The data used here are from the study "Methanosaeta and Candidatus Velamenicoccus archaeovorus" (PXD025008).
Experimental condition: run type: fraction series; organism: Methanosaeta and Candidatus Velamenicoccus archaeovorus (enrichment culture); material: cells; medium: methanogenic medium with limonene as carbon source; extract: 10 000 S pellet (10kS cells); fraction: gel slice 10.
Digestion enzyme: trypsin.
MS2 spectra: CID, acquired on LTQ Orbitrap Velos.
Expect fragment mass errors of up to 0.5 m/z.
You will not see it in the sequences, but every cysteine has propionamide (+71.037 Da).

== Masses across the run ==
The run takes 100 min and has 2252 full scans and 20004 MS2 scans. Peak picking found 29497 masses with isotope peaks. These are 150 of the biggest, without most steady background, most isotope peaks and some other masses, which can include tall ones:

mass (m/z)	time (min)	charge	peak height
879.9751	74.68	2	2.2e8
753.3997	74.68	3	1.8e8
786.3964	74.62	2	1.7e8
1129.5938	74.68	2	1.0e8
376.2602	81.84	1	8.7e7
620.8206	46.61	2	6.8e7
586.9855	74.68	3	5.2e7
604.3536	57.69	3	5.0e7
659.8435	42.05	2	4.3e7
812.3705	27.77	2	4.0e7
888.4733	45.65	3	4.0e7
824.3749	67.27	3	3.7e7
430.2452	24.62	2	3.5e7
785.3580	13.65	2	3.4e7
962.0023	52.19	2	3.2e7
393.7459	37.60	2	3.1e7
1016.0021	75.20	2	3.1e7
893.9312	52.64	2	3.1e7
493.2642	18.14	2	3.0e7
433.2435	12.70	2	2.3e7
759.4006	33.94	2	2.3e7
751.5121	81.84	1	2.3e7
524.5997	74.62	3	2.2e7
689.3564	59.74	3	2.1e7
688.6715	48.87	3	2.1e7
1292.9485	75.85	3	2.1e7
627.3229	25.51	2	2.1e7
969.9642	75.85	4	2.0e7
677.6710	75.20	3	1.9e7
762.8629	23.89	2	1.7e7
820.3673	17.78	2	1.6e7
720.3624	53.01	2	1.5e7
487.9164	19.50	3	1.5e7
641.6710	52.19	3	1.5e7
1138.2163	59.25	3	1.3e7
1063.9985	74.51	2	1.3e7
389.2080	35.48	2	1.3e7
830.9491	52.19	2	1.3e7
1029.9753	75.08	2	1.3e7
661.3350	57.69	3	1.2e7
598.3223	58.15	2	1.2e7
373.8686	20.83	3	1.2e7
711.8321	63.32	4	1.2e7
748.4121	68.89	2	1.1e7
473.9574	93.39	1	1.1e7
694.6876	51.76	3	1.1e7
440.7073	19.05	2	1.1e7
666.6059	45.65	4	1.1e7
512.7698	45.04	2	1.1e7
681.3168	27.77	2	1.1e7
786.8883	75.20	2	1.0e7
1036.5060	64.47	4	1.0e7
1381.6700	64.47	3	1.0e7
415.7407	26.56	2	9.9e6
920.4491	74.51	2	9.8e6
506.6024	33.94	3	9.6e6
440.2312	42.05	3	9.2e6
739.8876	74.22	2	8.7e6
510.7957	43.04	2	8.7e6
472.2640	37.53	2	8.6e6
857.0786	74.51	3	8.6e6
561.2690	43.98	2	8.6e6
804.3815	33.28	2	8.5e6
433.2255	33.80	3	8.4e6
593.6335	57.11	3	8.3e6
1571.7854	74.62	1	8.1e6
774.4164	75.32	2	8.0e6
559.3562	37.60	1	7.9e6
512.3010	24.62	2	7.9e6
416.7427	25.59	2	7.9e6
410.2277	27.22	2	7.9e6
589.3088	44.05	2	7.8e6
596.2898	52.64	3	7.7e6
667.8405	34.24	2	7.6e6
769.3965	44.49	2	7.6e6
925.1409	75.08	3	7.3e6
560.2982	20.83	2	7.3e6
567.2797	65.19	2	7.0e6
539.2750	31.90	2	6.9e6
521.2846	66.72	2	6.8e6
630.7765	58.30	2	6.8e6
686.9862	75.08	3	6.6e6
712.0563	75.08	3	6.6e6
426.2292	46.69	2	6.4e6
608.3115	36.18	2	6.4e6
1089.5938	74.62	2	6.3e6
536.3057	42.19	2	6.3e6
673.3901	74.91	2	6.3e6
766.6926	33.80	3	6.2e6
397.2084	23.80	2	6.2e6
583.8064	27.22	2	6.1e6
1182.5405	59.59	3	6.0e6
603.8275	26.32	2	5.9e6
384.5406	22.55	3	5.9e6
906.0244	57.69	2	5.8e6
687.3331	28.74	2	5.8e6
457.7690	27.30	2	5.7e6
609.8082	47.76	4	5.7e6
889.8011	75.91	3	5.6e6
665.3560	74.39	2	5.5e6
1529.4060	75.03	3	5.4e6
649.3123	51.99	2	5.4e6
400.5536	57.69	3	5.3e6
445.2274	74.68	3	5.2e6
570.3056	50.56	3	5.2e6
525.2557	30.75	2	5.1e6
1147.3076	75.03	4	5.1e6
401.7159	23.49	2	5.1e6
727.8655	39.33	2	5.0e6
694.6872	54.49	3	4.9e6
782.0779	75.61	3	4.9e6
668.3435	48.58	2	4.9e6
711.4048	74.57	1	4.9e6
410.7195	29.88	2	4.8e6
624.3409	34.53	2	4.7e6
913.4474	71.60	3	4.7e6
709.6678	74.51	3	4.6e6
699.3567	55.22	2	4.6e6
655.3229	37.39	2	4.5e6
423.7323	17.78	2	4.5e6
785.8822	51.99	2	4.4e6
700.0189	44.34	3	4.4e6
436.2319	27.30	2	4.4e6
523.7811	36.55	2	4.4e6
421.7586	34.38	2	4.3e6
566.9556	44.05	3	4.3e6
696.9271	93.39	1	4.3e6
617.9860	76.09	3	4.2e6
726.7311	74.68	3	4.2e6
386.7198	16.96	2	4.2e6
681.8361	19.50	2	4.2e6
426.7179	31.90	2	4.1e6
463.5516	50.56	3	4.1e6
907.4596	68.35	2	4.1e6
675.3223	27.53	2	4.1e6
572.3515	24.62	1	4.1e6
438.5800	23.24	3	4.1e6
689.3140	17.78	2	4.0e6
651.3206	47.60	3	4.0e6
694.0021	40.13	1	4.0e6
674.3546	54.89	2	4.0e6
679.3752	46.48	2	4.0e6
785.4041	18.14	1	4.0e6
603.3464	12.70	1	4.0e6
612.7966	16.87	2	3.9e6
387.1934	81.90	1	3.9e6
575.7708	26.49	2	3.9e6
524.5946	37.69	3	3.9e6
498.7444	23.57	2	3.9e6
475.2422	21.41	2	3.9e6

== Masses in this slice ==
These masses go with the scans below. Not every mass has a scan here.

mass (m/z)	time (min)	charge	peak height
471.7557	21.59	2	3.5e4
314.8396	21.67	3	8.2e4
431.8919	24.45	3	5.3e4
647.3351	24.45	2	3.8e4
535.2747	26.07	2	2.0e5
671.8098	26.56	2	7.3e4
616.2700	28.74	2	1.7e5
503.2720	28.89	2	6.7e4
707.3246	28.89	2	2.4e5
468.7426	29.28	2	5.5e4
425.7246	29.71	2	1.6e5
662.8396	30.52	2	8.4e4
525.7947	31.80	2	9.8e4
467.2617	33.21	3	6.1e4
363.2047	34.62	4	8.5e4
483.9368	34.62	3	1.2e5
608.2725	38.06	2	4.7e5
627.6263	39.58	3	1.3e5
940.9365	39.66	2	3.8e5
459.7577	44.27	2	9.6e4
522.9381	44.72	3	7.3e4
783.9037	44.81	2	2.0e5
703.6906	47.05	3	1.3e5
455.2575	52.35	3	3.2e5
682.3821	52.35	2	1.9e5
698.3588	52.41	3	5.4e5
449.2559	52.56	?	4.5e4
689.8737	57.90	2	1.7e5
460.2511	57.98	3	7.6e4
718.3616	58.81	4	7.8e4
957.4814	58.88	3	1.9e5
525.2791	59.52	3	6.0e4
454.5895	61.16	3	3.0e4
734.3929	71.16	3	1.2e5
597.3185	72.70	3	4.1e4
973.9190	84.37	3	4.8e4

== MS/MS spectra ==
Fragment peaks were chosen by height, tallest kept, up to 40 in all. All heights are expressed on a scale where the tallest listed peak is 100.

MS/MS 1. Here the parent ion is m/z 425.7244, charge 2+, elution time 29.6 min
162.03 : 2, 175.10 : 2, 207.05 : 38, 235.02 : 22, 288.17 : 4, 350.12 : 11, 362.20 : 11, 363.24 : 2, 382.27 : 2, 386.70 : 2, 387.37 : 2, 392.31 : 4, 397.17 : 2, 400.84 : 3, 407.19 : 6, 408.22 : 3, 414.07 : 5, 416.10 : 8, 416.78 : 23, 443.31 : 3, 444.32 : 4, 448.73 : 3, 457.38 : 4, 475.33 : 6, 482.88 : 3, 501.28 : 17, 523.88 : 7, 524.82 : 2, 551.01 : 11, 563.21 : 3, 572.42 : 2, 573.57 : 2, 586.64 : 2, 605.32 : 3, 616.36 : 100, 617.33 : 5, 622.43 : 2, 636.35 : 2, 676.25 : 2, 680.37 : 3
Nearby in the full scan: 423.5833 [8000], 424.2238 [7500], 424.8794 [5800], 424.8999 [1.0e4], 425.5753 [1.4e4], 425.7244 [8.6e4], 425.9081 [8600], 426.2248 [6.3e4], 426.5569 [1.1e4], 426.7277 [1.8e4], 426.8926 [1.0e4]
Shortlist:
- SFDGGVIR 0.99
Annotated peaks: {"175.10": "y(1)", "207.05": "a(2)", "235.02": "b(2)", "288.17": "y(2)", "350.12": "b(3)", "382.27": "y(7)++", "387.37": "y(3)", "407.19": "b(4)", "416.78": "prec-H2O++", "444.32": "y(4)", "501.28": "y(5)", "563.21": "b(6)", "616.36": "y(6)", "617.33": "y(6) isotope", "676.25": "b(7)"}

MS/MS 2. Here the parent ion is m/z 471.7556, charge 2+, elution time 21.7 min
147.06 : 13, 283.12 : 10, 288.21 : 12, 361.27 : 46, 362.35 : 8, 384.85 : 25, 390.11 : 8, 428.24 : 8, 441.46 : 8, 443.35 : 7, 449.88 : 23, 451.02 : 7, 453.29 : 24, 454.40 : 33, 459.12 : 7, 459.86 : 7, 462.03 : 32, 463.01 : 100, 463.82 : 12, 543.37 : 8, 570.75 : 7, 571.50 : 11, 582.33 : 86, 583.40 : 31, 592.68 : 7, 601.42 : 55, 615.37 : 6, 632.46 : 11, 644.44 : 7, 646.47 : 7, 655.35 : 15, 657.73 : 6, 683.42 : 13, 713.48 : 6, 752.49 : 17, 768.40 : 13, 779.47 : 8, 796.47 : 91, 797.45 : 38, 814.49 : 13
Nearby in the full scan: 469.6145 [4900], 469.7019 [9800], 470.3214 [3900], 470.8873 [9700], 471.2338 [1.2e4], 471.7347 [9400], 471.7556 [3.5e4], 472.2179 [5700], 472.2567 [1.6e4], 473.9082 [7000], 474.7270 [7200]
Shortlist:
- YFRDTLK 0.95
Annotated peaks: {"147.06": "y(1)", "283.12": "a(2)", "361.27": "y(3)", "362.35": "y(3) isotope", "463.01": "prec-H2O++", "582.33": "b(4)", "583.40": "b(4) isotope", "615.37": "y(5)-NH3", "632.46": "y(5)", "655.35": "a(5)", "683.42": "b(5)", "796.47": "b(6)", "797.45": "b(6) isotope"}

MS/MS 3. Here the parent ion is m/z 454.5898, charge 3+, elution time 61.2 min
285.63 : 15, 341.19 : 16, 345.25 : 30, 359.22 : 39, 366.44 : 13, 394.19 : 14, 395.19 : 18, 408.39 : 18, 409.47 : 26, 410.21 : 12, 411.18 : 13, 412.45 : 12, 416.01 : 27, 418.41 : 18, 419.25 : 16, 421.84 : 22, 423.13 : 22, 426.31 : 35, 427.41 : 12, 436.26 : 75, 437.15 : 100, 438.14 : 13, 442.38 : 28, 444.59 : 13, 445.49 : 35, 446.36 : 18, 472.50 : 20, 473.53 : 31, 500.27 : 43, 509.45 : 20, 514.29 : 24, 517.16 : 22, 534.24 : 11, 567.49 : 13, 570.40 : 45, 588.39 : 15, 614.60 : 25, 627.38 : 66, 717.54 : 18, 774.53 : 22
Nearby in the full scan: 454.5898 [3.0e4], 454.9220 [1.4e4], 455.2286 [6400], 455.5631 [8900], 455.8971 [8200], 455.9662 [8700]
Shortlist:
- RLEDLFATAGLR 0.99
Annotated peaks: {"345.25": "y(3)", "500.27": "b(9)-H2O++ or y(5)-NH3", "509.45": "b(9)++", "514.29": "b(4)", "588.39": "y(6)", "627.38": "b(5)", "774.53": "b(6)"}

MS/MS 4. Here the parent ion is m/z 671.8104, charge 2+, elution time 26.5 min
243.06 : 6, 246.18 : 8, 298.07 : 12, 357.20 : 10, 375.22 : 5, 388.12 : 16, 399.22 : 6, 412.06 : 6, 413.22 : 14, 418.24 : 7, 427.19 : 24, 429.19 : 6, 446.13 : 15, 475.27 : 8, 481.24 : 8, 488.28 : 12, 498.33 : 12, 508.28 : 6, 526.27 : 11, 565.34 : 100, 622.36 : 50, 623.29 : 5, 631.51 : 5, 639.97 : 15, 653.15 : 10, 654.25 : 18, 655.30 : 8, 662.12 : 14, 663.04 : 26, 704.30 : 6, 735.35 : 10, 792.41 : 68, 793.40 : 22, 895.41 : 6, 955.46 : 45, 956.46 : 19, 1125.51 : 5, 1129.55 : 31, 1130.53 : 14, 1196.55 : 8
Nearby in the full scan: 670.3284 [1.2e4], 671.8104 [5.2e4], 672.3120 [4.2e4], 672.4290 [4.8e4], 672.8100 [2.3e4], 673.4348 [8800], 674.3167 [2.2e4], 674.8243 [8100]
Shortlist:
- VNCYGLM(+15.99)EQAK 0.99
Annotated peaks: {"388.12": "b(3)", "475.27": "y(4)", "565.34": "y(9)++", "622.36": "y(5)", "623.29": "y(5) isotope", "663.04": "prec-H2O++", "704.30": "b(6)-NH3", "735.35": "y(6)", "792.41": "y(7)", "793.40": "y(7) isotope", "955.46": "y(8)", "956.46": "y(8) isotope", "1125.51": "b(9)", "1129.55": "y(9)", "1130.53": "y(9) isotope", "1196.55": "b(10)"}

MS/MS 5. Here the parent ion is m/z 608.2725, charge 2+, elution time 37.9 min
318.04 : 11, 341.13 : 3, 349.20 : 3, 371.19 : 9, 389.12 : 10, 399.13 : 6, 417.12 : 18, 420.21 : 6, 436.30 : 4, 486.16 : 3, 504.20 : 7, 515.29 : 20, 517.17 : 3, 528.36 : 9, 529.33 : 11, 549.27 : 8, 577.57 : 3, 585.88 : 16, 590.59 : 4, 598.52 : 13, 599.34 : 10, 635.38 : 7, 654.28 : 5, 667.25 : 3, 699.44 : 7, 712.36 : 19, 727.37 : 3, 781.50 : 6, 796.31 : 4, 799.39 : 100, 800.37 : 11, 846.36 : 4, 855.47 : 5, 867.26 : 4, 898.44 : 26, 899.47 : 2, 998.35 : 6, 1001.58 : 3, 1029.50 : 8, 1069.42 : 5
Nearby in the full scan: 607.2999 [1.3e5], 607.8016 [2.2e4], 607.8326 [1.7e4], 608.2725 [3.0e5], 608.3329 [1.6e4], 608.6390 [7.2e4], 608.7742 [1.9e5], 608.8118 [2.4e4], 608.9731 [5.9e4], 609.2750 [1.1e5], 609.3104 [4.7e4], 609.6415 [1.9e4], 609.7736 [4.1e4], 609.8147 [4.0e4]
Shortlist:
- ADMVSYEAMAK 0.99
Annotated peaks: {"318.04": "b(3)", "349.20": "y(3)", "389.12": "a(4)", "399.13": "b(4)-H2O", "417.12": "b(4)", "420.21": "y(4)", "486.16": "b(5)-H2O", "504.20": "b(5)", "515.29": "y(9)++", "549.27": "y(5)", "667.25": "b(6)", "712.36": "y(6)", "781.50": "y(7)-H2O", "796.31": "b(7)", "799.39": "y(7)", "800.37": "y(7) isotope", "867.26": "b(8)", "898.44": "y(8)", "899.47": "y(8) isotope", "998.35": "b(9)", "1029.50": "y(9)", "1069.42": "b(10)"}

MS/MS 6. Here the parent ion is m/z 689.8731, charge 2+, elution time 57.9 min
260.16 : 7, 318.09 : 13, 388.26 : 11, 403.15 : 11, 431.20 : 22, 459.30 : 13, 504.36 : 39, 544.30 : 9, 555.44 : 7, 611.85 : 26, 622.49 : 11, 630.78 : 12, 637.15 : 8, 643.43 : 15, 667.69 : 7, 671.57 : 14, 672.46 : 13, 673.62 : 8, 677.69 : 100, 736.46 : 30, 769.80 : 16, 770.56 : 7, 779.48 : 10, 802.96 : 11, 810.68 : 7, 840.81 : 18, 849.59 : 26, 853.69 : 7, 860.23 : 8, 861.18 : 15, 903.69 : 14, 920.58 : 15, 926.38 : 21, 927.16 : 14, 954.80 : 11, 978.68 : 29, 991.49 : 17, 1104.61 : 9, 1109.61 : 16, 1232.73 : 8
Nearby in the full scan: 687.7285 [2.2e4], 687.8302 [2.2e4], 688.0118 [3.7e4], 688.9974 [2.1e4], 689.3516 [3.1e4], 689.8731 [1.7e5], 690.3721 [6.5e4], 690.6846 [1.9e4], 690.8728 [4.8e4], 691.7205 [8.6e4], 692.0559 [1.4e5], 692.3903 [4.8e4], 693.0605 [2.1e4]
Shortlist:
- GVLMEINYALQK 0.99
Annotated peaks: {"388.26": "y(3)", "459.30": "y(4)", "555.44": "y(9)++", "611.85": "y(10)++", "622.49": "y(5)", "643.43": "b(6)", "736.46": "y(6)", "849.59": "y(7)", "920.58": "b(8)", "978.68": "y(8)", "991.49": "b(9)", "1104.61": "b(10)", "1109.61": "y(9)", "1232.73": "b(11)"}

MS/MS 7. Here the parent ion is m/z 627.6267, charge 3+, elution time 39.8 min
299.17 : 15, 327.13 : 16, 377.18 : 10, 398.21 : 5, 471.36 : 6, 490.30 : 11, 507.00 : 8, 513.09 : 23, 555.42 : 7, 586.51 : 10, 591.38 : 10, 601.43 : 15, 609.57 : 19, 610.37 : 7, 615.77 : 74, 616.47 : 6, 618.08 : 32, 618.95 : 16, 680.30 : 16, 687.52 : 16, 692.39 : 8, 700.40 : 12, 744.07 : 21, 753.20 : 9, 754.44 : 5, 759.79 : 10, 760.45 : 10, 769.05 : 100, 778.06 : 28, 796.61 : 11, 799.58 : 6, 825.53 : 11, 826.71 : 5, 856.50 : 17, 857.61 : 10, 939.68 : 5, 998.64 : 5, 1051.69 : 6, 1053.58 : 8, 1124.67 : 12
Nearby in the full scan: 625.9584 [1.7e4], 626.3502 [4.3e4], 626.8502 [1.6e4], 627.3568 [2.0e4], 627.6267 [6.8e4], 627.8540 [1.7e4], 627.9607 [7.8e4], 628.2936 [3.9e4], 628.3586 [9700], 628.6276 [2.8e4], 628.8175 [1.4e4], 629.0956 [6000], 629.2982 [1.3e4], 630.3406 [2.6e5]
Shortlist:
- YYPNAASTGTYTTLSDR 0.99
Annotated peaks: {"299.17": "a(2)", "327.13": "b(2)", "377.18": "y(3)", "490.30": "y(4)", "586.51": "b(11)-H2O++", "591.38": "y(5)", "601.43": "y(11)++", "680.30": "b(6)", "687.52": "b(13)-H2O++", "692.39": "y(6)", "744.07": "b(14)-H2O++", "753.20": "b(14)++", "769.05": "y(15)-H2O++", "778.06": "y(15)++", "796.61": "b(15)++"}

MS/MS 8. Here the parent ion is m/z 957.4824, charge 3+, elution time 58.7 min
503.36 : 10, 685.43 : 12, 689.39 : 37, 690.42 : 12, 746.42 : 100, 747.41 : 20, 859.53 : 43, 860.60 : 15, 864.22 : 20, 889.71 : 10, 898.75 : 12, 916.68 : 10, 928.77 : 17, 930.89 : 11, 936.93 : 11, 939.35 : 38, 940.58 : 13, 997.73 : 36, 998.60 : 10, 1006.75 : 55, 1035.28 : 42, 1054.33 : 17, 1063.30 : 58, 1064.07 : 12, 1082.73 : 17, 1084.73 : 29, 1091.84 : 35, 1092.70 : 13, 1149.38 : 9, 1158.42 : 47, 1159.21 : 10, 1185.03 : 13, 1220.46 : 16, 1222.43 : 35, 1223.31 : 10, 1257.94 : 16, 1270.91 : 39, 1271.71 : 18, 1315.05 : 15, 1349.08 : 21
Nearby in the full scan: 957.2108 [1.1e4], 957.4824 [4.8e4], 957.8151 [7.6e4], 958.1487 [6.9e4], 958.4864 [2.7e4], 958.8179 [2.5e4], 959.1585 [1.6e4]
Shortlist:
- ELNAQFVNVESEHSAASVVLGGEATGVR 0.99
Annotated peaks: {"503.36": "y(5)", "685.43": "b(6)-H2O", "689.39": "y(7)", "690.42": "y(7) isotope", "746.42": "y(8)", "747.41": "y(8) isotope", "859.53": "y(9)", "860.60": "y(9) isotope", "864.22": "y(18)++ or b(16)++", "916.68": "b(8)", "928.77": "y(19)++", "1006.75": "b(19)++", "1035.28": "y(21)++", "1054.33": "b(20)-H2O++", "1063.30": "b(20)++", "1082.73": "b(21)-H2O++", "1084.73": "y(22)++", "1091.84": "b(21)++", "1158.42": "y(23)++", "1185.03": "b(23)++", "1220.46": "b(24)++", "1222.43": "y(24)++", "1257.94": "y(25)++", "1270.91": "b(25)++", "1315.05": "y(26)++", "1349.08": "b(27)++"}

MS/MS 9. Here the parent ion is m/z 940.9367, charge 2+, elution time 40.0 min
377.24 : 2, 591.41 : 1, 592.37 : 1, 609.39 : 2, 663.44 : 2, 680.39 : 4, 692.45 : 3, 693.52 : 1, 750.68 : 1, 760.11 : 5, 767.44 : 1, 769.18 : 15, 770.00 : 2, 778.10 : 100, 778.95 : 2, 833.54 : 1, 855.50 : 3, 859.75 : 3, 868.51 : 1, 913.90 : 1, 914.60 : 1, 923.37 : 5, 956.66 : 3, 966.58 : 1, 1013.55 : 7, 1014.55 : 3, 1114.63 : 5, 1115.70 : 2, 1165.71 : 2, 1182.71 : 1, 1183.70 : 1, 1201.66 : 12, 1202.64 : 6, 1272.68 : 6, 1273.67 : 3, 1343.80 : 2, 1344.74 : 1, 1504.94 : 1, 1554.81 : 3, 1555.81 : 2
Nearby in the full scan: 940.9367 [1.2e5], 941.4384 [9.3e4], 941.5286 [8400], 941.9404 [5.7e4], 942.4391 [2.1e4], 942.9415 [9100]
Same neutral mass as scan 7, in a different charge state and at about the same time. Recurring here: scan 7's b(6), y(3), y(6) and y(15)++.
Shortlist:
- YYPNAASTGTYTTLSDR 0.99
Annotated peaks: {"377.24": "y(3)", "609.39": "b(5)", "680.39": "b(6)", "692.45": "y(6)", "693.52": "y(6) isotope", "767.44": "b(7)", "769.18": "y(15)-H2O++", "778.10": "y(15)++", "855.50": "y(7)", "859.75": "y(16)++", "868.51": "b(8)", "956.66": "y(8)", "1013.55": "y(9)", "1014.55": "y(9) isotope", "1114.63": "y(10)", "1115.70": "y(10) isotope", "1201.66": "y(11)", "1202.64": "y(11) isotope", "1343.80": "y(13)", "1344.74": "y(13) isotope", "1554.81": "y(15)", "1555.81": "y(15) isotope"}

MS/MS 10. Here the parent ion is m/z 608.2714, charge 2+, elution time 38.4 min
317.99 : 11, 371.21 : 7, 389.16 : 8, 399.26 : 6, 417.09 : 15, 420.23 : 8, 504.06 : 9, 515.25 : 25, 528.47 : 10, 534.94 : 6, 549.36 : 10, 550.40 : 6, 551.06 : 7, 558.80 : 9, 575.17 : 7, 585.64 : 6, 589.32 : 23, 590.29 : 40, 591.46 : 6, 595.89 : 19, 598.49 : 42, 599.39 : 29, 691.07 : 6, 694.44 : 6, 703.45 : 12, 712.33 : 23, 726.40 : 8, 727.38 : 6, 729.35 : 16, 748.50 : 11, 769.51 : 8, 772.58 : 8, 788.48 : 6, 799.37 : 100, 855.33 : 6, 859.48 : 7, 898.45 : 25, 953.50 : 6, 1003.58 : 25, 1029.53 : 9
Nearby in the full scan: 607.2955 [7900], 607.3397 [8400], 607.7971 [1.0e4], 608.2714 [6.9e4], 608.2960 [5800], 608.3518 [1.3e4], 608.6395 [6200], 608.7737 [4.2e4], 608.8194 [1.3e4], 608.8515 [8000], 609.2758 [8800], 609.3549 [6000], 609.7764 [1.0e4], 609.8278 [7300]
Same precursor as scan 5 and at about the same time. The peaks in common include scan 5's b(5), y(4), y(5), y(6), y(7), y(8), y(9) and y(9)++.
Shortlist:
- ADMVSYEAMAK 0.99
Annotated peaks: {"317.99": "b(3)", "389.16": "a(4)", "399.26": "b(4)-H2O", "417.09": "b(4)", "420.23": "y(4)", "504.06": "b(5)", "515.25": "y(9)++", "549.36": "y(5)", "694.44": "y(6)-H2O", "712.33": "y(6)", "799.37": "y(7)", "898.45": "y(8)", "1029.53": "y(9)"}

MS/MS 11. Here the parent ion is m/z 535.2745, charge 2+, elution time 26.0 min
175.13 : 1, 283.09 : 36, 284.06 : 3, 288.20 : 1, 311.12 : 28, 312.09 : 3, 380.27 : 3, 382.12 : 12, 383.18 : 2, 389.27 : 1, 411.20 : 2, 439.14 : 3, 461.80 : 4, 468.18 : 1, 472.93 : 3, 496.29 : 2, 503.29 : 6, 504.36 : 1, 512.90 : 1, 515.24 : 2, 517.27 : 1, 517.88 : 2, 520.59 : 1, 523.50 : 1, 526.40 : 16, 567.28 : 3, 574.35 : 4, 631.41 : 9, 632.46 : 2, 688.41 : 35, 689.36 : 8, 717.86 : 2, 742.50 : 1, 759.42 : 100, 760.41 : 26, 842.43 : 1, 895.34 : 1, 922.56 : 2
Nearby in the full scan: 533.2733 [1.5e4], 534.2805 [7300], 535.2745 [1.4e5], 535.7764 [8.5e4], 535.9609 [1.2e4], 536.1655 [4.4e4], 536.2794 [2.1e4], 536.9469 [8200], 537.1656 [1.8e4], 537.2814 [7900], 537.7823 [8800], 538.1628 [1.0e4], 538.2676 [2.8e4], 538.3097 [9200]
Shortlist:
- FYAGGANTIR 0.99
Annotated peaks: {"175.13": "y(1)", "283.09": "a(2)", "288.20": "y(2)", "311.12": "b(2)", "380.27": "y(8)++", "382.12": "b(3)", "383.18": "b(3) isotope", "389.27": "y(3)", "439.14": "b(4)", "461.80": "y(9)++", "496.29": "b(5)", "503.29": "y(4)", "504.36": "y(4) isotope", "526.40": "prec-H2O++", "567.28": "b(6)", "574.35": "y(5)", "631.41": "y(6)", "632.46": "y(6) isotope", "688.41": "y(7)", "689.36": "y(7) isotope", "759.42": "y(8)", "760.41": "y(8) isotope", "922.56": "y(9)"}

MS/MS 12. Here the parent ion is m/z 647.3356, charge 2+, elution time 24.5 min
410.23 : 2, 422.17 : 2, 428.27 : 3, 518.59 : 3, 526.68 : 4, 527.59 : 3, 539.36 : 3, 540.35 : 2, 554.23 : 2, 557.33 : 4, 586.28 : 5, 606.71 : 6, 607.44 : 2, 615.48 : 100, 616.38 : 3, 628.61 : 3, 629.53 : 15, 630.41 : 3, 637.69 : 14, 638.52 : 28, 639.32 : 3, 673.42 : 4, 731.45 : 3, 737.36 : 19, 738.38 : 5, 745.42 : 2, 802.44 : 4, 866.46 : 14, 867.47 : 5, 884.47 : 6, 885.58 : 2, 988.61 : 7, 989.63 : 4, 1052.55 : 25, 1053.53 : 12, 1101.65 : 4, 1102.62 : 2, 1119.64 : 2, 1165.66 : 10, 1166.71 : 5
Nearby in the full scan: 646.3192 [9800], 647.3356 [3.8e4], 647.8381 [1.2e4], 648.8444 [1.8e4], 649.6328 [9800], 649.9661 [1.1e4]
Shortlist:
- KLWESTQM(+15.99)VR 0.99
Annotated peaks: {"410.23": "b(3)-H2O", "428.27": "b(3)", "539.36": "b(4)-H2O", "557.33": "b(4)", "638.52": "prec-H2O++", "737.36": "y(6)", "738.38": "y(6) isotope", "745.42": "b(6)", "866.46": "y(7)", "867.47": "y(7) isotope", "1052.55": "y(8)", "1053.53": "y(8) isotope", "1101.65": "b(9)-H2O", "1119.64": "b(9)", "1165.66": "y(9)", "1166.71": "y(9) isotope"}

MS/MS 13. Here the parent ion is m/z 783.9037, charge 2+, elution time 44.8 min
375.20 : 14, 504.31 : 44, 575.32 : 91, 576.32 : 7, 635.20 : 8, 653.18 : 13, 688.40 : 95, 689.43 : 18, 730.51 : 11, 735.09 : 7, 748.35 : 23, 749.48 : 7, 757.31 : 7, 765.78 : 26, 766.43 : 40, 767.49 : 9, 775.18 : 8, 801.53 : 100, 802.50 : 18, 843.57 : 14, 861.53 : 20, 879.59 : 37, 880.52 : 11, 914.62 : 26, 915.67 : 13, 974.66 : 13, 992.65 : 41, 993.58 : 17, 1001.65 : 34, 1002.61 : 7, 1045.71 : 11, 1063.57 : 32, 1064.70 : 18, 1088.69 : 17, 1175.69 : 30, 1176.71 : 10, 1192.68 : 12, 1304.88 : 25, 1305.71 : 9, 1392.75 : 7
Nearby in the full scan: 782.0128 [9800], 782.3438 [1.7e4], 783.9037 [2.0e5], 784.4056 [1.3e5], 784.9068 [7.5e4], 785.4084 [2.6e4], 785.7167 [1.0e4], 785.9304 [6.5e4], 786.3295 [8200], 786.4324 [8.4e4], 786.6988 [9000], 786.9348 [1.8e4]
Shortlist:
- VYESSSLIIAEEAR 0.99
Annotated peaks: {"375.20": "y(3)", "504.31": "y(4)", "575.32": "y(5)", "576.32": "y(5) isotope", "635.20": "b(6)-H2O", "653.18": "y(12)++ or b(6)", "688.40": "y(6)", "689.43": "y(6) isotope", "748.35": "b(7)-H2O", "749.48": "b(7)-H2O isotope", "766.43": "b(7)", "767.49": "b(7) isotope", "775.18": "prec-H2O++", "801.53": "y(7)", "802.50": "y(7) isotope", "861.53": "b(8)-H2O", "879.59": "b(8)", "880.52": "b(8) isotope", "914.62": "y(8)", "915.67": "y(8) isotope", "974.66": "b(9)-H2O", "992.65": "b(9)", "993.58": "b(9) isotope", "1001.65": "y(9)", "1002.61": "y(9) isotope", "1045.71": "b(10)-H2O", "1063.57": "b(10)", "1064.70": "b(10) isotope", "1088.69": "y(10)", "1175.69": "y(11)", "1176.71": "y(11) isotope", "1192.68": "b(11)", "1304.88": "y(12)", "1305.71": "y(12) isotope", "1392.75": "b(13)"}

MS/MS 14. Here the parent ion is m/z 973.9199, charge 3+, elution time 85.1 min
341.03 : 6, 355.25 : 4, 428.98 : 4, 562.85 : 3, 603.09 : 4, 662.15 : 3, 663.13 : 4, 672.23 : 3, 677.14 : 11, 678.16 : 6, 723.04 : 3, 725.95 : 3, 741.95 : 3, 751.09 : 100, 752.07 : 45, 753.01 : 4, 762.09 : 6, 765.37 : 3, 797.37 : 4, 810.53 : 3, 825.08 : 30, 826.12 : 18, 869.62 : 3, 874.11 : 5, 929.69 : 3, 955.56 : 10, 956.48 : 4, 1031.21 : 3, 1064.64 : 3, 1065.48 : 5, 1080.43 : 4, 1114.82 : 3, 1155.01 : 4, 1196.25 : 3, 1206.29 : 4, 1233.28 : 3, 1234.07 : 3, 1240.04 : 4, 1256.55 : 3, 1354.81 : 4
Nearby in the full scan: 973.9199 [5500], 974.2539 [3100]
Shortlist: none found

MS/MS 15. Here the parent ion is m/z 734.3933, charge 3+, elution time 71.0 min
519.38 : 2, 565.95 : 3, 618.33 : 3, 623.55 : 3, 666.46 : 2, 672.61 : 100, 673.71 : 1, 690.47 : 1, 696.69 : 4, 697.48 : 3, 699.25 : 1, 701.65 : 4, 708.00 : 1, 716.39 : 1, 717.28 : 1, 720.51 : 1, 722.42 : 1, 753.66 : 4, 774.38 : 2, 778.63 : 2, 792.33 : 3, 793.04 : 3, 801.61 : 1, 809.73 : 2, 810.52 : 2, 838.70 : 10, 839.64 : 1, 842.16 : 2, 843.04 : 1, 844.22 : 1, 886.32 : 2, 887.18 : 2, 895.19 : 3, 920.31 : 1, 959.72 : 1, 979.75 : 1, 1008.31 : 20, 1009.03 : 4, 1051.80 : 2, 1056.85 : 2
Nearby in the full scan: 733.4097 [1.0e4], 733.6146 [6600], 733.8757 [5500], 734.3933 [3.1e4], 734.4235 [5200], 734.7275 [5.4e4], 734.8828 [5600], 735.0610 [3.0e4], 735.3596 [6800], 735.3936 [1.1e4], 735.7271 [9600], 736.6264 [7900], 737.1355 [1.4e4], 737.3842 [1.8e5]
Shortlist:
- VSPELGLIFDPMKGVVSEQR 0.99
Annotated peaks: {"565.95": "y(10)++", "618.33": "y(5)", "623.55": "y(11)++", "672.61": "y(18)+++", "696.69": "b(7)", "701.65": "y(19)+++", "753.66": "y(13)++", "809.73": "b(8)", "838.70": "y(15)++", "842.16": "b(16)++", "895.19": "y(16)++", "1008.31": "y(18)++"}

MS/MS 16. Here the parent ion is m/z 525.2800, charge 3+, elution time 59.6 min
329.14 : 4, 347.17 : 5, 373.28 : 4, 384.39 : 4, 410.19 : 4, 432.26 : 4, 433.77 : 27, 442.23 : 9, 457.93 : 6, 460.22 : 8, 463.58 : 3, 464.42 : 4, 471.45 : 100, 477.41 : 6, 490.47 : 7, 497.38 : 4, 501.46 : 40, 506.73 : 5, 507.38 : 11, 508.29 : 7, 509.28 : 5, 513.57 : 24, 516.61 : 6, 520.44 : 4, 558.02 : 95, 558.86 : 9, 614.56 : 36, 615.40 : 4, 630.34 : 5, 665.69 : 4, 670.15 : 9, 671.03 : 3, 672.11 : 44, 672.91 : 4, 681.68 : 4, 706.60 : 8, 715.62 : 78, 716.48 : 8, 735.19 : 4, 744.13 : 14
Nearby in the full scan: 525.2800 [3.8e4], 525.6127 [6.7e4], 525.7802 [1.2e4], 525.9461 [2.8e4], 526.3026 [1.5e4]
Shortlist:
- SGSDIISFHIEALGK 0.99
Annotated peaks: {"347.17": "b(4)", "384.39": "y(7)++", "442.23": "b(5)-H2O", "457.93": "y(8)++", "460.22": "b(5)", "501.46": "y(9)++", "558.02": "y(10)++", "614.56": "y(11)++", "630.34": "y(6)", "672.11": "y(12)++", "715.62": "y(13)++", "744.13": "y(14)++"}

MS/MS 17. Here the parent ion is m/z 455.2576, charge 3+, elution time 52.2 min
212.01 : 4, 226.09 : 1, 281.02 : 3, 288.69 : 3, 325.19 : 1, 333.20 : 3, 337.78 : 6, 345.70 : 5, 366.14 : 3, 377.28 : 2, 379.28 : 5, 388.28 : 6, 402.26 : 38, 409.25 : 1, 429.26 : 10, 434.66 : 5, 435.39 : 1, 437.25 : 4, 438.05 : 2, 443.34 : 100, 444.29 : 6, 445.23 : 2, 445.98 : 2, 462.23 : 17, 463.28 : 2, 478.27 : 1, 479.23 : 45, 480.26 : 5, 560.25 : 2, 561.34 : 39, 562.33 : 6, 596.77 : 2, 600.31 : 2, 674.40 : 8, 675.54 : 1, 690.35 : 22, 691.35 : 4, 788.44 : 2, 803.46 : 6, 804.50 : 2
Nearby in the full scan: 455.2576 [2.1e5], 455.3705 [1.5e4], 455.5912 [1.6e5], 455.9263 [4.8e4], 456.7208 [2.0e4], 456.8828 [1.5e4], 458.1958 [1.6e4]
Shortlist:
- HDLIPNLVESVK 0.99
Annotated peaks: {"288.69": "b(5)++", "333.20": "y(3)", "337.78": "y(6)++", "345.70": "b(6)++", "366.14": "b(3)", "402.26": "b(7)++", "443.34": "y(8)++", "462.23": "y(4)", "463.28": "y(4) isotope", "479.23": "b(4)", "480.26": "b(4) isotope", "561.34": "y(5)", "562.33": "y(5) isotope", "674.40": "y(6)", "675.54": "y(6) isotope", "690.35": "b(6)", "691.35": "b(6) isotope", "788.44": "y(7)", "803.46": "b(7)", "804.50": "b(7) isotope"}

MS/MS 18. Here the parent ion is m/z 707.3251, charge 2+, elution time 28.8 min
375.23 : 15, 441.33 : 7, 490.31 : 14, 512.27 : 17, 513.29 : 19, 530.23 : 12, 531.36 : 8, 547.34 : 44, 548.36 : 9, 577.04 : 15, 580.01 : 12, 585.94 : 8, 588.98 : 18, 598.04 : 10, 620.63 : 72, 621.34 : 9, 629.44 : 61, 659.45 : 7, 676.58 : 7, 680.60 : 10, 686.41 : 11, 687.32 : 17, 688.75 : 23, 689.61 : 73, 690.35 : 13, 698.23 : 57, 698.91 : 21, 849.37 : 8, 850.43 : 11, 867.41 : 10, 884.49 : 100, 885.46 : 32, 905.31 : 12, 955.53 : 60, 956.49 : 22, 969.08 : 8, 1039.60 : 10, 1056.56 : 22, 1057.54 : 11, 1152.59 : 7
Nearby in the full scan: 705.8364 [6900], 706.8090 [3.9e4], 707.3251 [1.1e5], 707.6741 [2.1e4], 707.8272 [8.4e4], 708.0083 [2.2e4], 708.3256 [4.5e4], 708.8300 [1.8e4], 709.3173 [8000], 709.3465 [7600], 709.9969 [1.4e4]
Shortlist:
- GVSNTACYGDLSR 0.99
Annotated peaks: {"375.23": "y(3)", "441.33": "b(5)-H2O", "490.31": "y(4)", "512.27": "b(6)-H2O", "513.29": "b(6)-NH3", "530.23": "b(6)", "547.34": "y(5)", "548.36": "y(5) isotope", "585.94": "y(10)++", "629.44": "y(11)++", "686.41": "b(7)-H2O", "687.32": "b(7)-NH3", "698.23": "prec-H2O++", "849.37": "b(8)-H2O", "850.43": "b(8)-NH3", "867.41": "b(8)", "884.49": "y(7)", "885.46": "y(7) isotope", "955.53": "y(8)", "956.49": "y(8) isotope", "1056.56": "y(9)", "1057.54": "y(9) isotope"}

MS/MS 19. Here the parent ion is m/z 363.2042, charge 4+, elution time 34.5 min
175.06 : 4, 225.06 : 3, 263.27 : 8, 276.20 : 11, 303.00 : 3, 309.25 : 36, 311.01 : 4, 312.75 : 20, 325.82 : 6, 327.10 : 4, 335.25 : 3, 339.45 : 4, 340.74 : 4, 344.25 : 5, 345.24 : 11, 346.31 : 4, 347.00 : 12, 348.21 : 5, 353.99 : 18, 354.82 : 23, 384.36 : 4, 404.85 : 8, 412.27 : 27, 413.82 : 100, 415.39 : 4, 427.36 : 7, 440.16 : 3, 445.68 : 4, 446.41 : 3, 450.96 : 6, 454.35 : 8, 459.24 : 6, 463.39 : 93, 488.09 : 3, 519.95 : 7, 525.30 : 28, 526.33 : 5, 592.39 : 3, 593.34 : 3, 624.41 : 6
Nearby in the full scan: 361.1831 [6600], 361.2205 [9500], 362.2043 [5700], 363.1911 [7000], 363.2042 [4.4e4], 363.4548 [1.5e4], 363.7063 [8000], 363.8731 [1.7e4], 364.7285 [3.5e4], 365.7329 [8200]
Shortlist:
- VAGALLVVYDHHR 0.99
Annotated peaks: {"175.06": "y(1)", "263.27": "b(6)++", "276.20": "y(6)+++", "309.25": "y(7)+++", "312.75": "b(7)++", "347.00": "y(8)+++", "412.27": "b(5)", "413.82": "y(6)++", "463.39": "y(7)++", "519.95": "y(8)++", "525.30": "b(6)", "526.33": "b(6) isotope", "624.41": "b(7)"}

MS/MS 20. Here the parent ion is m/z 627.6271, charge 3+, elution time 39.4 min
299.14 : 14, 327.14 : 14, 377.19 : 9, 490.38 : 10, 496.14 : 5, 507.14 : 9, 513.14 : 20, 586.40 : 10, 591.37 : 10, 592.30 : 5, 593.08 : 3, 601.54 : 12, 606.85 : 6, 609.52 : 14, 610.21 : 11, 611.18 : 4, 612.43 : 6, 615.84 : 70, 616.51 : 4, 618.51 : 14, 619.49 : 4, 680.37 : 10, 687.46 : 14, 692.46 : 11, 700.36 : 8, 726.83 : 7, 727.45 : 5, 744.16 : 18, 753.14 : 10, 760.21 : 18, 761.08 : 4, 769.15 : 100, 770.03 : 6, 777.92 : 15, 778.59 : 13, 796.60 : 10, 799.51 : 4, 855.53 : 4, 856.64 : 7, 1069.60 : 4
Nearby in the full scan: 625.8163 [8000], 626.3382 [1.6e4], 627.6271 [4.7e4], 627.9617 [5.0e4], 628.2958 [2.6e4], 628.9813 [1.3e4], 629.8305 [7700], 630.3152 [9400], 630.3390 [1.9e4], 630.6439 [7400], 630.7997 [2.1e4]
The same neutral mass as scan 9, in a different charge state. Shared peaks include that scan's b(6), y(3), y(6), y(7) and y(15)++.
Shortlist:
- YYPNAASTGTYTTLSDR 0.99
Annotated peaks: {"299.14": "a(2)", "327.14": "b(2)", "377.19": "y(3)", "490.38": "y(4)", "507.14": "y(9)++", "586.40": "b(11)-H2O++", "591.37": "y(5)", "601.54": "y(11)++", "680.37": "b(6)", "687.46": "b(13)-H2O++", "692.46": "y(6)", "744.16": "b(14)-H2O++", "753.14": "b(14)++", "769.15": "y(15)-H2O++", "777.92": "y(15)++", "796.60": "b(15)++", "855.53": "y(7)"}

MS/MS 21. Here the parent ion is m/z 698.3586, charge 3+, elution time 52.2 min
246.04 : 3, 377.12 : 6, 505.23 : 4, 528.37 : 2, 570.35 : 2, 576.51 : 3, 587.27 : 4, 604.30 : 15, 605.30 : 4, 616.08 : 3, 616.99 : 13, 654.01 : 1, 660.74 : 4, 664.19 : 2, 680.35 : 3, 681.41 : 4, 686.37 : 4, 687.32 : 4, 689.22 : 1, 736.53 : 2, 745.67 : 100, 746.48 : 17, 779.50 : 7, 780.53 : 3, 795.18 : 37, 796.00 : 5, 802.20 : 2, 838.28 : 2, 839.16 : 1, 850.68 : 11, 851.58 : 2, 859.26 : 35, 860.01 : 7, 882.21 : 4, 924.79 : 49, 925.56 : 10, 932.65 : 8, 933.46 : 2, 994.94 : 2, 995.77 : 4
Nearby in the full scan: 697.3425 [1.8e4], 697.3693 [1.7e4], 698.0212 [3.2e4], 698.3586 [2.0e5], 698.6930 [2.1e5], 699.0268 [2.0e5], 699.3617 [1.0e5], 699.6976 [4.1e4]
Shortlist:
- NMMQVPLQGTTIPHDVVGR 0.90
Annotated peaks: {"246.04": "b(2)", "377.12": "b(3)", "505.23": "b(4)", "576.51": "y(11)++", "587.27": "b(5)-NH3", "604.30": "b(5)", "605.30": "b(5) isotope", "616.99": "y(17)+++", "745.67": "y(14)++", "779.50": "y(7)", "780.53": "y(7) isotope", "795.18": "y(15)++", "850.68": "y(16)-NH3++", "859.26": "y(16)++", "882.21": "b(16)++", "924.79": "y(17)++"}

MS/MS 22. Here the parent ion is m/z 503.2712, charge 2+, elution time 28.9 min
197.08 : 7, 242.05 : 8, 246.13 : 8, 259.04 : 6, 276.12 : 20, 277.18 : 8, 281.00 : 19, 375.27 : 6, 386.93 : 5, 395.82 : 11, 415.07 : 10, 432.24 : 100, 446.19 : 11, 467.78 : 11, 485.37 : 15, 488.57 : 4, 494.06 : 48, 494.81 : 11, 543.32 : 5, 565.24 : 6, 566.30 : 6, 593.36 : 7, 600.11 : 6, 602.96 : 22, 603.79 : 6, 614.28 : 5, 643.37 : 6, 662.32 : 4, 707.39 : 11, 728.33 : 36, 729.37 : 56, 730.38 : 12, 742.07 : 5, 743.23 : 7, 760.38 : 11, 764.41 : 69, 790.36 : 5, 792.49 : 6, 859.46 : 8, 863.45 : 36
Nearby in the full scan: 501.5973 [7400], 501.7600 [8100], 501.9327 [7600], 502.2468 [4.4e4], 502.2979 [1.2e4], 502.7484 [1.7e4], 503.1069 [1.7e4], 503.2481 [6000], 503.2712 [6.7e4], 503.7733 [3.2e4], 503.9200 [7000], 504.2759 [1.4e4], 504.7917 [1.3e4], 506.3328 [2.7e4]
Shortlist:
- AAVGNFAEVK 0.99
Annotated peaks: {"242.05": "b(3)", "246.13": "y(2)", "375.27": "y(3)", "432.24": "y(8)++", "446.19": "y(4)", "467.78": "y(9)++", "494.06": "prec-H2O++", "543.32": "b(6)-NH3", "593.36": "y(5)", "614.28": "b(7)-NH3", "707.39": "y(6)", "760.38": "b(8)", "764.41": "y(7)", "859.46": "b(9)", "863.45": "y(8)"}

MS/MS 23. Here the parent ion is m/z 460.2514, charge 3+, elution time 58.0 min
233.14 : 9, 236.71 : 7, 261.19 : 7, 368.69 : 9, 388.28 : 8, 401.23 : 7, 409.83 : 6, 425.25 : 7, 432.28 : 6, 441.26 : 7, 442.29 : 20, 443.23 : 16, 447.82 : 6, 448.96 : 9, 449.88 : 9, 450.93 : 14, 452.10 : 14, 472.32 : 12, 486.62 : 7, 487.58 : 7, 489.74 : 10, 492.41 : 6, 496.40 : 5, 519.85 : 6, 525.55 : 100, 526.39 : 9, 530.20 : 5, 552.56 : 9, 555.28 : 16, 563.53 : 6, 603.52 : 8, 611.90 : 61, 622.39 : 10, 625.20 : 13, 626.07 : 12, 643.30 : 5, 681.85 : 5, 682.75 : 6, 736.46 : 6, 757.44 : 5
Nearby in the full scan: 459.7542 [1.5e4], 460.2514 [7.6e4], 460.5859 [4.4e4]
The same neutral mass as scan 6, at another charge and at about the same time. Recurring here: scan 6's b(6), y(3), y(5), y(6), y(9)++ and y(10)++.
Shortlist:
- GVLMEINYALQK 0.99
Annotated peaks: {"368.69": "y(6)++", "388.28": "y(3)", "401.23": "b(4)", "425.25": "y(7)++", "441.26": "y(4)-H2O", "442.29": "y(4)-NH3", "489.74": "y(8)++", "496.40": "b(9)++", "530.20": "b(5)", "555.28": "y(9)++", "611.90": "y(10)++", "622.39": "y(5)", "643.30": "b(6)", "736.46": "y(6)", "757.44": "b(7)"}

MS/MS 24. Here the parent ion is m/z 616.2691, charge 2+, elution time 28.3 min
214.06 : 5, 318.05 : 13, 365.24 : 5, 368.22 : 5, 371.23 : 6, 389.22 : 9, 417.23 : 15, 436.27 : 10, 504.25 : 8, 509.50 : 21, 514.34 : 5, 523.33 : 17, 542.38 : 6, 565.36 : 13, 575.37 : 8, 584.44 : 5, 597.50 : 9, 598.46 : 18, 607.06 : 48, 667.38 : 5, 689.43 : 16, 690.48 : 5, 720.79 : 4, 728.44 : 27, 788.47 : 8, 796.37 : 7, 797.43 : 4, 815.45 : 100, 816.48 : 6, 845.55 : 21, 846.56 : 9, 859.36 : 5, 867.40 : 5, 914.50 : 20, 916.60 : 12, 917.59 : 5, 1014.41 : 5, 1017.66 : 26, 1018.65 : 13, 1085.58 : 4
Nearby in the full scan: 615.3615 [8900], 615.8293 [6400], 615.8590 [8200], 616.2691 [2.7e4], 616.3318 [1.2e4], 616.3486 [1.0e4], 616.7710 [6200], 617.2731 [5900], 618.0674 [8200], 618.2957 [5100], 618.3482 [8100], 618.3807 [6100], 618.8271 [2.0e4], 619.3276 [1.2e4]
Against scan 5, this peptide measures about 15.99 Da heavier. Recurring here: scan 5's b(3), b(4), b(5), b(6), b(7) and b(8). Shifted by that mass: scan 5's b(9) to 1014.41, b(10) to 1085.58, y(3) to 365.24, y(4) to 436.27, y(5) to 565.36.
Shortlist:
- ADMVSYEAM(+15.99)AK 0.99
Annotated peaks: {"318.05": "b(3)", "365.24": "y(3)", "389.22": "a(4)", "417.23": "b(4)", "436.27": "y(4)", "504.25": "b(5)", "514.34": "y(9)-H2O++", "523.33": "y(9)++", "565.36": "y(5)", "607.06": "prec-H2O++", "667.38": "b(6)", "728.44": "y(6)", "796.37": "b(7)", "815.45": "y(7)", "816.48": "y(7) isotope", "867.40": "b(8)", "914.50": "y(8)", "1014.41": "b(9)", "1085.58": "b(10)"}

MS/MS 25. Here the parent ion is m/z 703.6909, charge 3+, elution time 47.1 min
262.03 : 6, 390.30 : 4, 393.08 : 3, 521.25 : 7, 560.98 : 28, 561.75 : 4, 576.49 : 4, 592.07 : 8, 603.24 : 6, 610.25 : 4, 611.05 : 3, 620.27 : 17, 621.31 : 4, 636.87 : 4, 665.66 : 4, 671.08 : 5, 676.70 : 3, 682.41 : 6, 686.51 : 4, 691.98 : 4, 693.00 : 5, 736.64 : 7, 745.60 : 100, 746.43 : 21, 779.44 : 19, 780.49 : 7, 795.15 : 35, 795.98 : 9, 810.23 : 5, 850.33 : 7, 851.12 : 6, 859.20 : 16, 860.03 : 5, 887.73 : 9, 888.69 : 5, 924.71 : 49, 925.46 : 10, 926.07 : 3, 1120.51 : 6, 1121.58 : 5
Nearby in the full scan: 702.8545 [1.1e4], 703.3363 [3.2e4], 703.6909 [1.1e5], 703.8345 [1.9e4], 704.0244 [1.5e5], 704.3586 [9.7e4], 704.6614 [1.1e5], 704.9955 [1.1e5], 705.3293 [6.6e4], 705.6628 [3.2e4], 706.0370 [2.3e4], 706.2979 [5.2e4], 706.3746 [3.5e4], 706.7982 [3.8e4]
Relative to scan 21, this peptide measures about 16.00 Da heavier. The peaks in common include scan 21's y(7), y(11)++, y(14)++, y(15)++, y(16)++ and y(17)++. Shifted by that mass: scan 21's b(2) to 262.03, b(3) to 393.08, b(4) to 521.25, b(5) to 620.27.
Shortlist:
- NM(+15.99)MQVPLQGTTIPHDVVGR 0.85
Annotated peaks: {"262.03": "b(2)", "390.30": "y(7)++", "393.08": "b(3)", "521.25": "b(4)", "576.49": "y(11)++", "603.24": "b(5)-NH3", "620.27": "b(5)", "621.31": "b(5) isotope", "682.41": "y(6)", "745.60": "y(14)++", "779.44": "y(7)", "780.49": "y(7) isotope", "795.15": "y(15)++", "859.20": "y(16)++", "924.71": "y(17)++"}

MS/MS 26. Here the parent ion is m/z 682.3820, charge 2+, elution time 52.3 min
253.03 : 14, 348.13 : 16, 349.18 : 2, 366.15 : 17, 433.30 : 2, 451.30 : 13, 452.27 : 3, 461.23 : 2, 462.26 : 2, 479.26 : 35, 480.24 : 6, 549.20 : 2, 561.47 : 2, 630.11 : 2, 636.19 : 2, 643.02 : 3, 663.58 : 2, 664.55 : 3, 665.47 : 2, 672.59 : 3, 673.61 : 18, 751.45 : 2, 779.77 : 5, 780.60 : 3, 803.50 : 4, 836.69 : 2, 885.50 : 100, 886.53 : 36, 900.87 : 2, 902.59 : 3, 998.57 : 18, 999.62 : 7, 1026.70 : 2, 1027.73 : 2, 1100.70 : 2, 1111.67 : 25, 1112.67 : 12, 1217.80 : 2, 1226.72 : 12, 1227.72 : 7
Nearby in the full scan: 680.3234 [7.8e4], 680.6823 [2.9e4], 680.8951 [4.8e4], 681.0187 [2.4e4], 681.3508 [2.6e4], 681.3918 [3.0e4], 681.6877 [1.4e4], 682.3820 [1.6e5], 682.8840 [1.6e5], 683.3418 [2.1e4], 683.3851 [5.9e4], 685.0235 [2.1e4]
The same neutral mass as scan 17, at another charge and at about the same time. Shared peaks include that scan's b(3), b(4), b(7), y(4) and y(5).
Shortlist:
- HDLIPNLVESVK 0.99
Annotated peaks: {"253.03": "b(2)", "348.13": "b(3)-H2O", "366.15": "b(3)", "451.30": "a(4)", "461.23": "b(4)-H2O", "462.26": "y(4)", "479.26": "b(4)", "480.24": "b(4) isotope", "561.47": "y(5)", "673.61": "prec-H2O++", "803.50": "b(7)", "885.50": "y(8)", "886.53": "y(8) isotope", "902.59": "b(8)", "998.57": "y(9)", "999.62": "y(9) isotope", "1100.70": "b(10)-H2O", "1111.67": "y(10)", "1112.67": "y(10) isotope", "1217.80": "b(11)", "1226.72": "y(11)", "1227.72": "y(11) isotope"}

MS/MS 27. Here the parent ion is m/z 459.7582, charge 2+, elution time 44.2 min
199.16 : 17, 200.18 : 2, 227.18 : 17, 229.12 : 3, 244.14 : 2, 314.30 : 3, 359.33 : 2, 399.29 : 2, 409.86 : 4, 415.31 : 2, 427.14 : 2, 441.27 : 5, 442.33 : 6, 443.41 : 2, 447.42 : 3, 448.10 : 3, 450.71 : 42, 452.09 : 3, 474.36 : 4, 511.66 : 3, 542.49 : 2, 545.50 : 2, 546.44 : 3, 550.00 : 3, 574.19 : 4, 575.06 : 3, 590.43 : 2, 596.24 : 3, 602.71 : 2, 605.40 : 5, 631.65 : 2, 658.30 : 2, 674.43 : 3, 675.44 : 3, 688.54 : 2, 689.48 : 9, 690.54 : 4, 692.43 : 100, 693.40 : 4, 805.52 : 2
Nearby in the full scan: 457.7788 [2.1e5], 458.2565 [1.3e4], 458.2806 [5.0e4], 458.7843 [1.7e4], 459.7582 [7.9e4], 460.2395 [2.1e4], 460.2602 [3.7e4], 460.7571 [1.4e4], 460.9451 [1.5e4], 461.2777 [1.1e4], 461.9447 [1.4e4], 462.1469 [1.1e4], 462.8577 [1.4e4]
Shortlist:
- LISMDALR 0.95
Annotated peaks: {"199.16": "a(2)", "227.18": "b(2)", "314.30": "b(3)", "359.33": "y(3)", "450.71": "prec-H2O++", "474.36": "y(4)", "605.40": "y(5)", "674.43": "y(6)-H2O", "675.44": "y(6)-NH3", "692.43": "y(6)", "693.40": "y(6) isotope"}

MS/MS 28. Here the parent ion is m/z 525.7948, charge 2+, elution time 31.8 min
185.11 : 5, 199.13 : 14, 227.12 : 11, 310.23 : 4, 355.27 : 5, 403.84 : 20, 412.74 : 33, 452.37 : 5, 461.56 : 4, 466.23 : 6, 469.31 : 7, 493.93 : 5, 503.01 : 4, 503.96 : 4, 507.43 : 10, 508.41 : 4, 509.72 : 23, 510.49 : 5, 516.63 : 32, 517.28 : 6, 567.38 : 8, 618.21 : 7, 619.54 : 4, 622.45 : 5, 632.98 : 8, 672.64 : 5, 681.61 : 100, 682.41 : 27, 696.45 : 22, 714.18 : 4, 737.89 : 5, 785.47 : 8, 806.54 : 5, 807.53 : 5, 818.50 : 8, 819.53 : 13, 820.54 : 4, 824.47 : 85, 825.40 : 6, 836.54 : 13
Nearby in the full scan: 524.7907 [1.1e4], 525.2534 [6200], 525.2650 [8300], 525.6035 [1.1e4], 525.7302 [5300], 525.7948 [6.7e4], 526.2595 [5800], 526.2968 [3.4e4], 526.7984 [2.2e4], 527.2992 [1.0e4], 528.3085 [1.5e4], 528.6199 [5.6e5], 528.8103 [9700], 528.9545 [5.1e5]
Shortlist:
- LIQETFTAK 0.90
Annotated peaks: {"199.13": "a(2)", "227.12": "b(2)", "355.27": "b(3)", "403.84": "y(7)-H2O++", "412.74": "y(7)++", "469.31": "y(8)++", "516.63": "prec-H2O++", "696.45": "y(6)", "806.54": "y(7)-H2O", "824.47": "y(7)", "825.40": "y(7) isotope"}

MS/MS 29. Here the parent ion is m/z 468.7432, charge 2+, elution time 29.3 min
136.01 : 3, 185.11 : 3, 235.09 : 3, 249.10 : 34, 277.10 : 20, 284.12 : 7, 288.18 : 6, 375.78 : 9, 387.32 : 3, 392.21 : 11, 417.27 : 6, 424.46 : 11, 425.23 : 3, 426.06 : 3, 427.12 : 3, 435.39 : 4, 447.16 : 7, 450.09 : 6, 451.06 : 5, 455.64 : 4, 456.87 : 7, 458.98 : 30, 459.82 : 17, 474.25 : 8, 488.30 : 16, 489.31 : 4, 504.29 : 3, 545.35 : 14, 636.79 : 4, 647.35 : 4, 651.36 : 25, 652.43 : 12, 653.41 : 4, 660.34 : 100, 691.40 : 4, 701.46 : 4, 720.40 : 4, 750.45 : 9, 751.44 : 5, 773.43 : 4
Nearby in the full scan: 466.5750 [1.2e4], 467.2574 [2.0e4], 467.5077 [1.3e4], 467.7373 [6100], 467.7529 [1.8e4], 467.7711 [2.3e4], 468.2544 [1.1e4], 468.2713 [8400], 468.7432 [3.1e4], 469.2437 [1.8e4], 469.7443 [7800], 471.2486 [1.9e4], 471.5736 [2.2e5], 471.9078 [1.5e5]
Shortlist:
- YLDAGIER 0.95
Annotated peaks: {"249.10": "a(2)", "277.10": "b(2)", "387.32": "y(7)++", "392.21": "b(3)", "417.27": "y(3)", "474.25": "y(4)", "545.35": "y(5)", "660.34": "y(6)", "773.43": "y(7)"}

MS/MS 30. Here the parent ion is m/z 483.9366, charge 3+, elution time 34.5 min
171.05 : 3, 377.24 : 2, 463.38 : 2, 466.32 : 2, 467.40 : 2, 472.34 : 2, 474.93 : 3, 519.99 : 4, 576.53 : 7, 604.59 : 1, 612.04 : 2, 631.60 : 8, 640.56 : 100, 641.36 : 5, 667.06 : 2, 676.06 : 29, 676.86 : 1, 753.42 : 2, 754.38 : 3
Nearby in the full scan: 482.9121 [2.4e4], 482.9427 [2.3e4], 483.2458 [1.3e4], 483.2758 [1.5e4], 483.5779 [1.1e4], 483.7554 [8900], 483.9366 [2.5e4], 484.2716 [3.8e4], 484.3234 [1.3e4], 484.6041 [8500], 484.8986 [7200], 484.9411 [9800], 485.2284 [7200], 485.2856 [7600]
Shortlist:
- VAGALLVVYDHHR 0.99
Annotated peaks: {"171.05": "b(2)", "463.38": "y(7)++", "519.99": "y(8)++", "576.53": "y(9)++", "612.04": "y(10)++", "631.60": "y(11)-H2O++", "640.56": "y(11)++", "667.06": "y(12)-H2O++", "676.06": "y(12)++"}

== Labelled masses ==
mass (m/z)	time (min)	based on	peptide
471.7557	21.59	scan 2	YFRDTLK
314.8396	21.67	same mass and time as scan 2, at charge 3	YFRDTLK
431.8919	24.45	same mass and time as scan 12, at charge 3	KLWESTQM(+15.99)VR
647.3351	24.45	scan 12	KLWESTQM(+15.99)VR
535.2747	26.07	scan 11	FYAGGANTIR
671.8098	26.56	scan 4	VNCYGLM(+15.99)EQAK
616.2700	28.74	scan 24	ADMVSYEAM(+15.99)AK
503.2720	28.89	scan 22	AAVGNFAEVK
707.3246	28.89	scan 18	GVSNTACYGDLSR
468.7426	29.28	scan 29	YLDAGIER
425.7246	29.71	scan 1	SFDGGVIR
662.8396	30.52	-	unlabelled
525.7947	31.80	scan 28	LIQETFTAK
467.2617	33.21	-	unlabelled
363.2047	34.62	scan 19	VAGALLVVYDHHR
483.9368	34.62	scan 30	VAGALLVVYDHHR
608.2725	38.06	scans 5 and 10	ADMVSYEAMAK
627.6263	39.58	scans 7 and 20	YYPNAASTGTYTTLSDR
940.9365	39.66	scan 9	YYPNAASTGTYTTLSDR
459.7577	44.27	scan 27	LISMDALR
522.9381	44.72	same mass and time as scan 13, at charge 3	VYESSSLIIAEEAR
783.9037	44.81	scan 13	VYESSSLIIAEEAR
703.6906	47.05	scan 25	NM(+15.99)MQVPLQGTTIPHDVVGR
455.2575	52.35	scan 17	HDLIPNLVESVK
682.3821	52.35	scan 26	HDLIPNLVESVK
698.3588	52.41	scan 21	NMMQVPLQGTTIPHDVVGR
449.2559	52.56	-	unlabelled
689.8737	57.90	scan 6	GVLMEINYALQK
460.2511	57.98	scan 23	GVLMEINYALQK
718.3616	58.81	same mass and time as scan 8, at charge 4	ELNAQFVNVESEHSAASVVLGGEATGVR
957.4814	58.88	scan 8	ELNAQFVNVESEHSAASVVLGGEATGVR
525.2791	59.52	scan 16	SGSDIISFHIEALGK
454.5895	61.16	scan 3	RLEDLFATAGLR
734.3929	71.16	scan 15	VSPELGLIFDPMKGVVSEQR
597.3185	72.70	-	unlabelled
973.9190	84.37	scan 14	unlabelled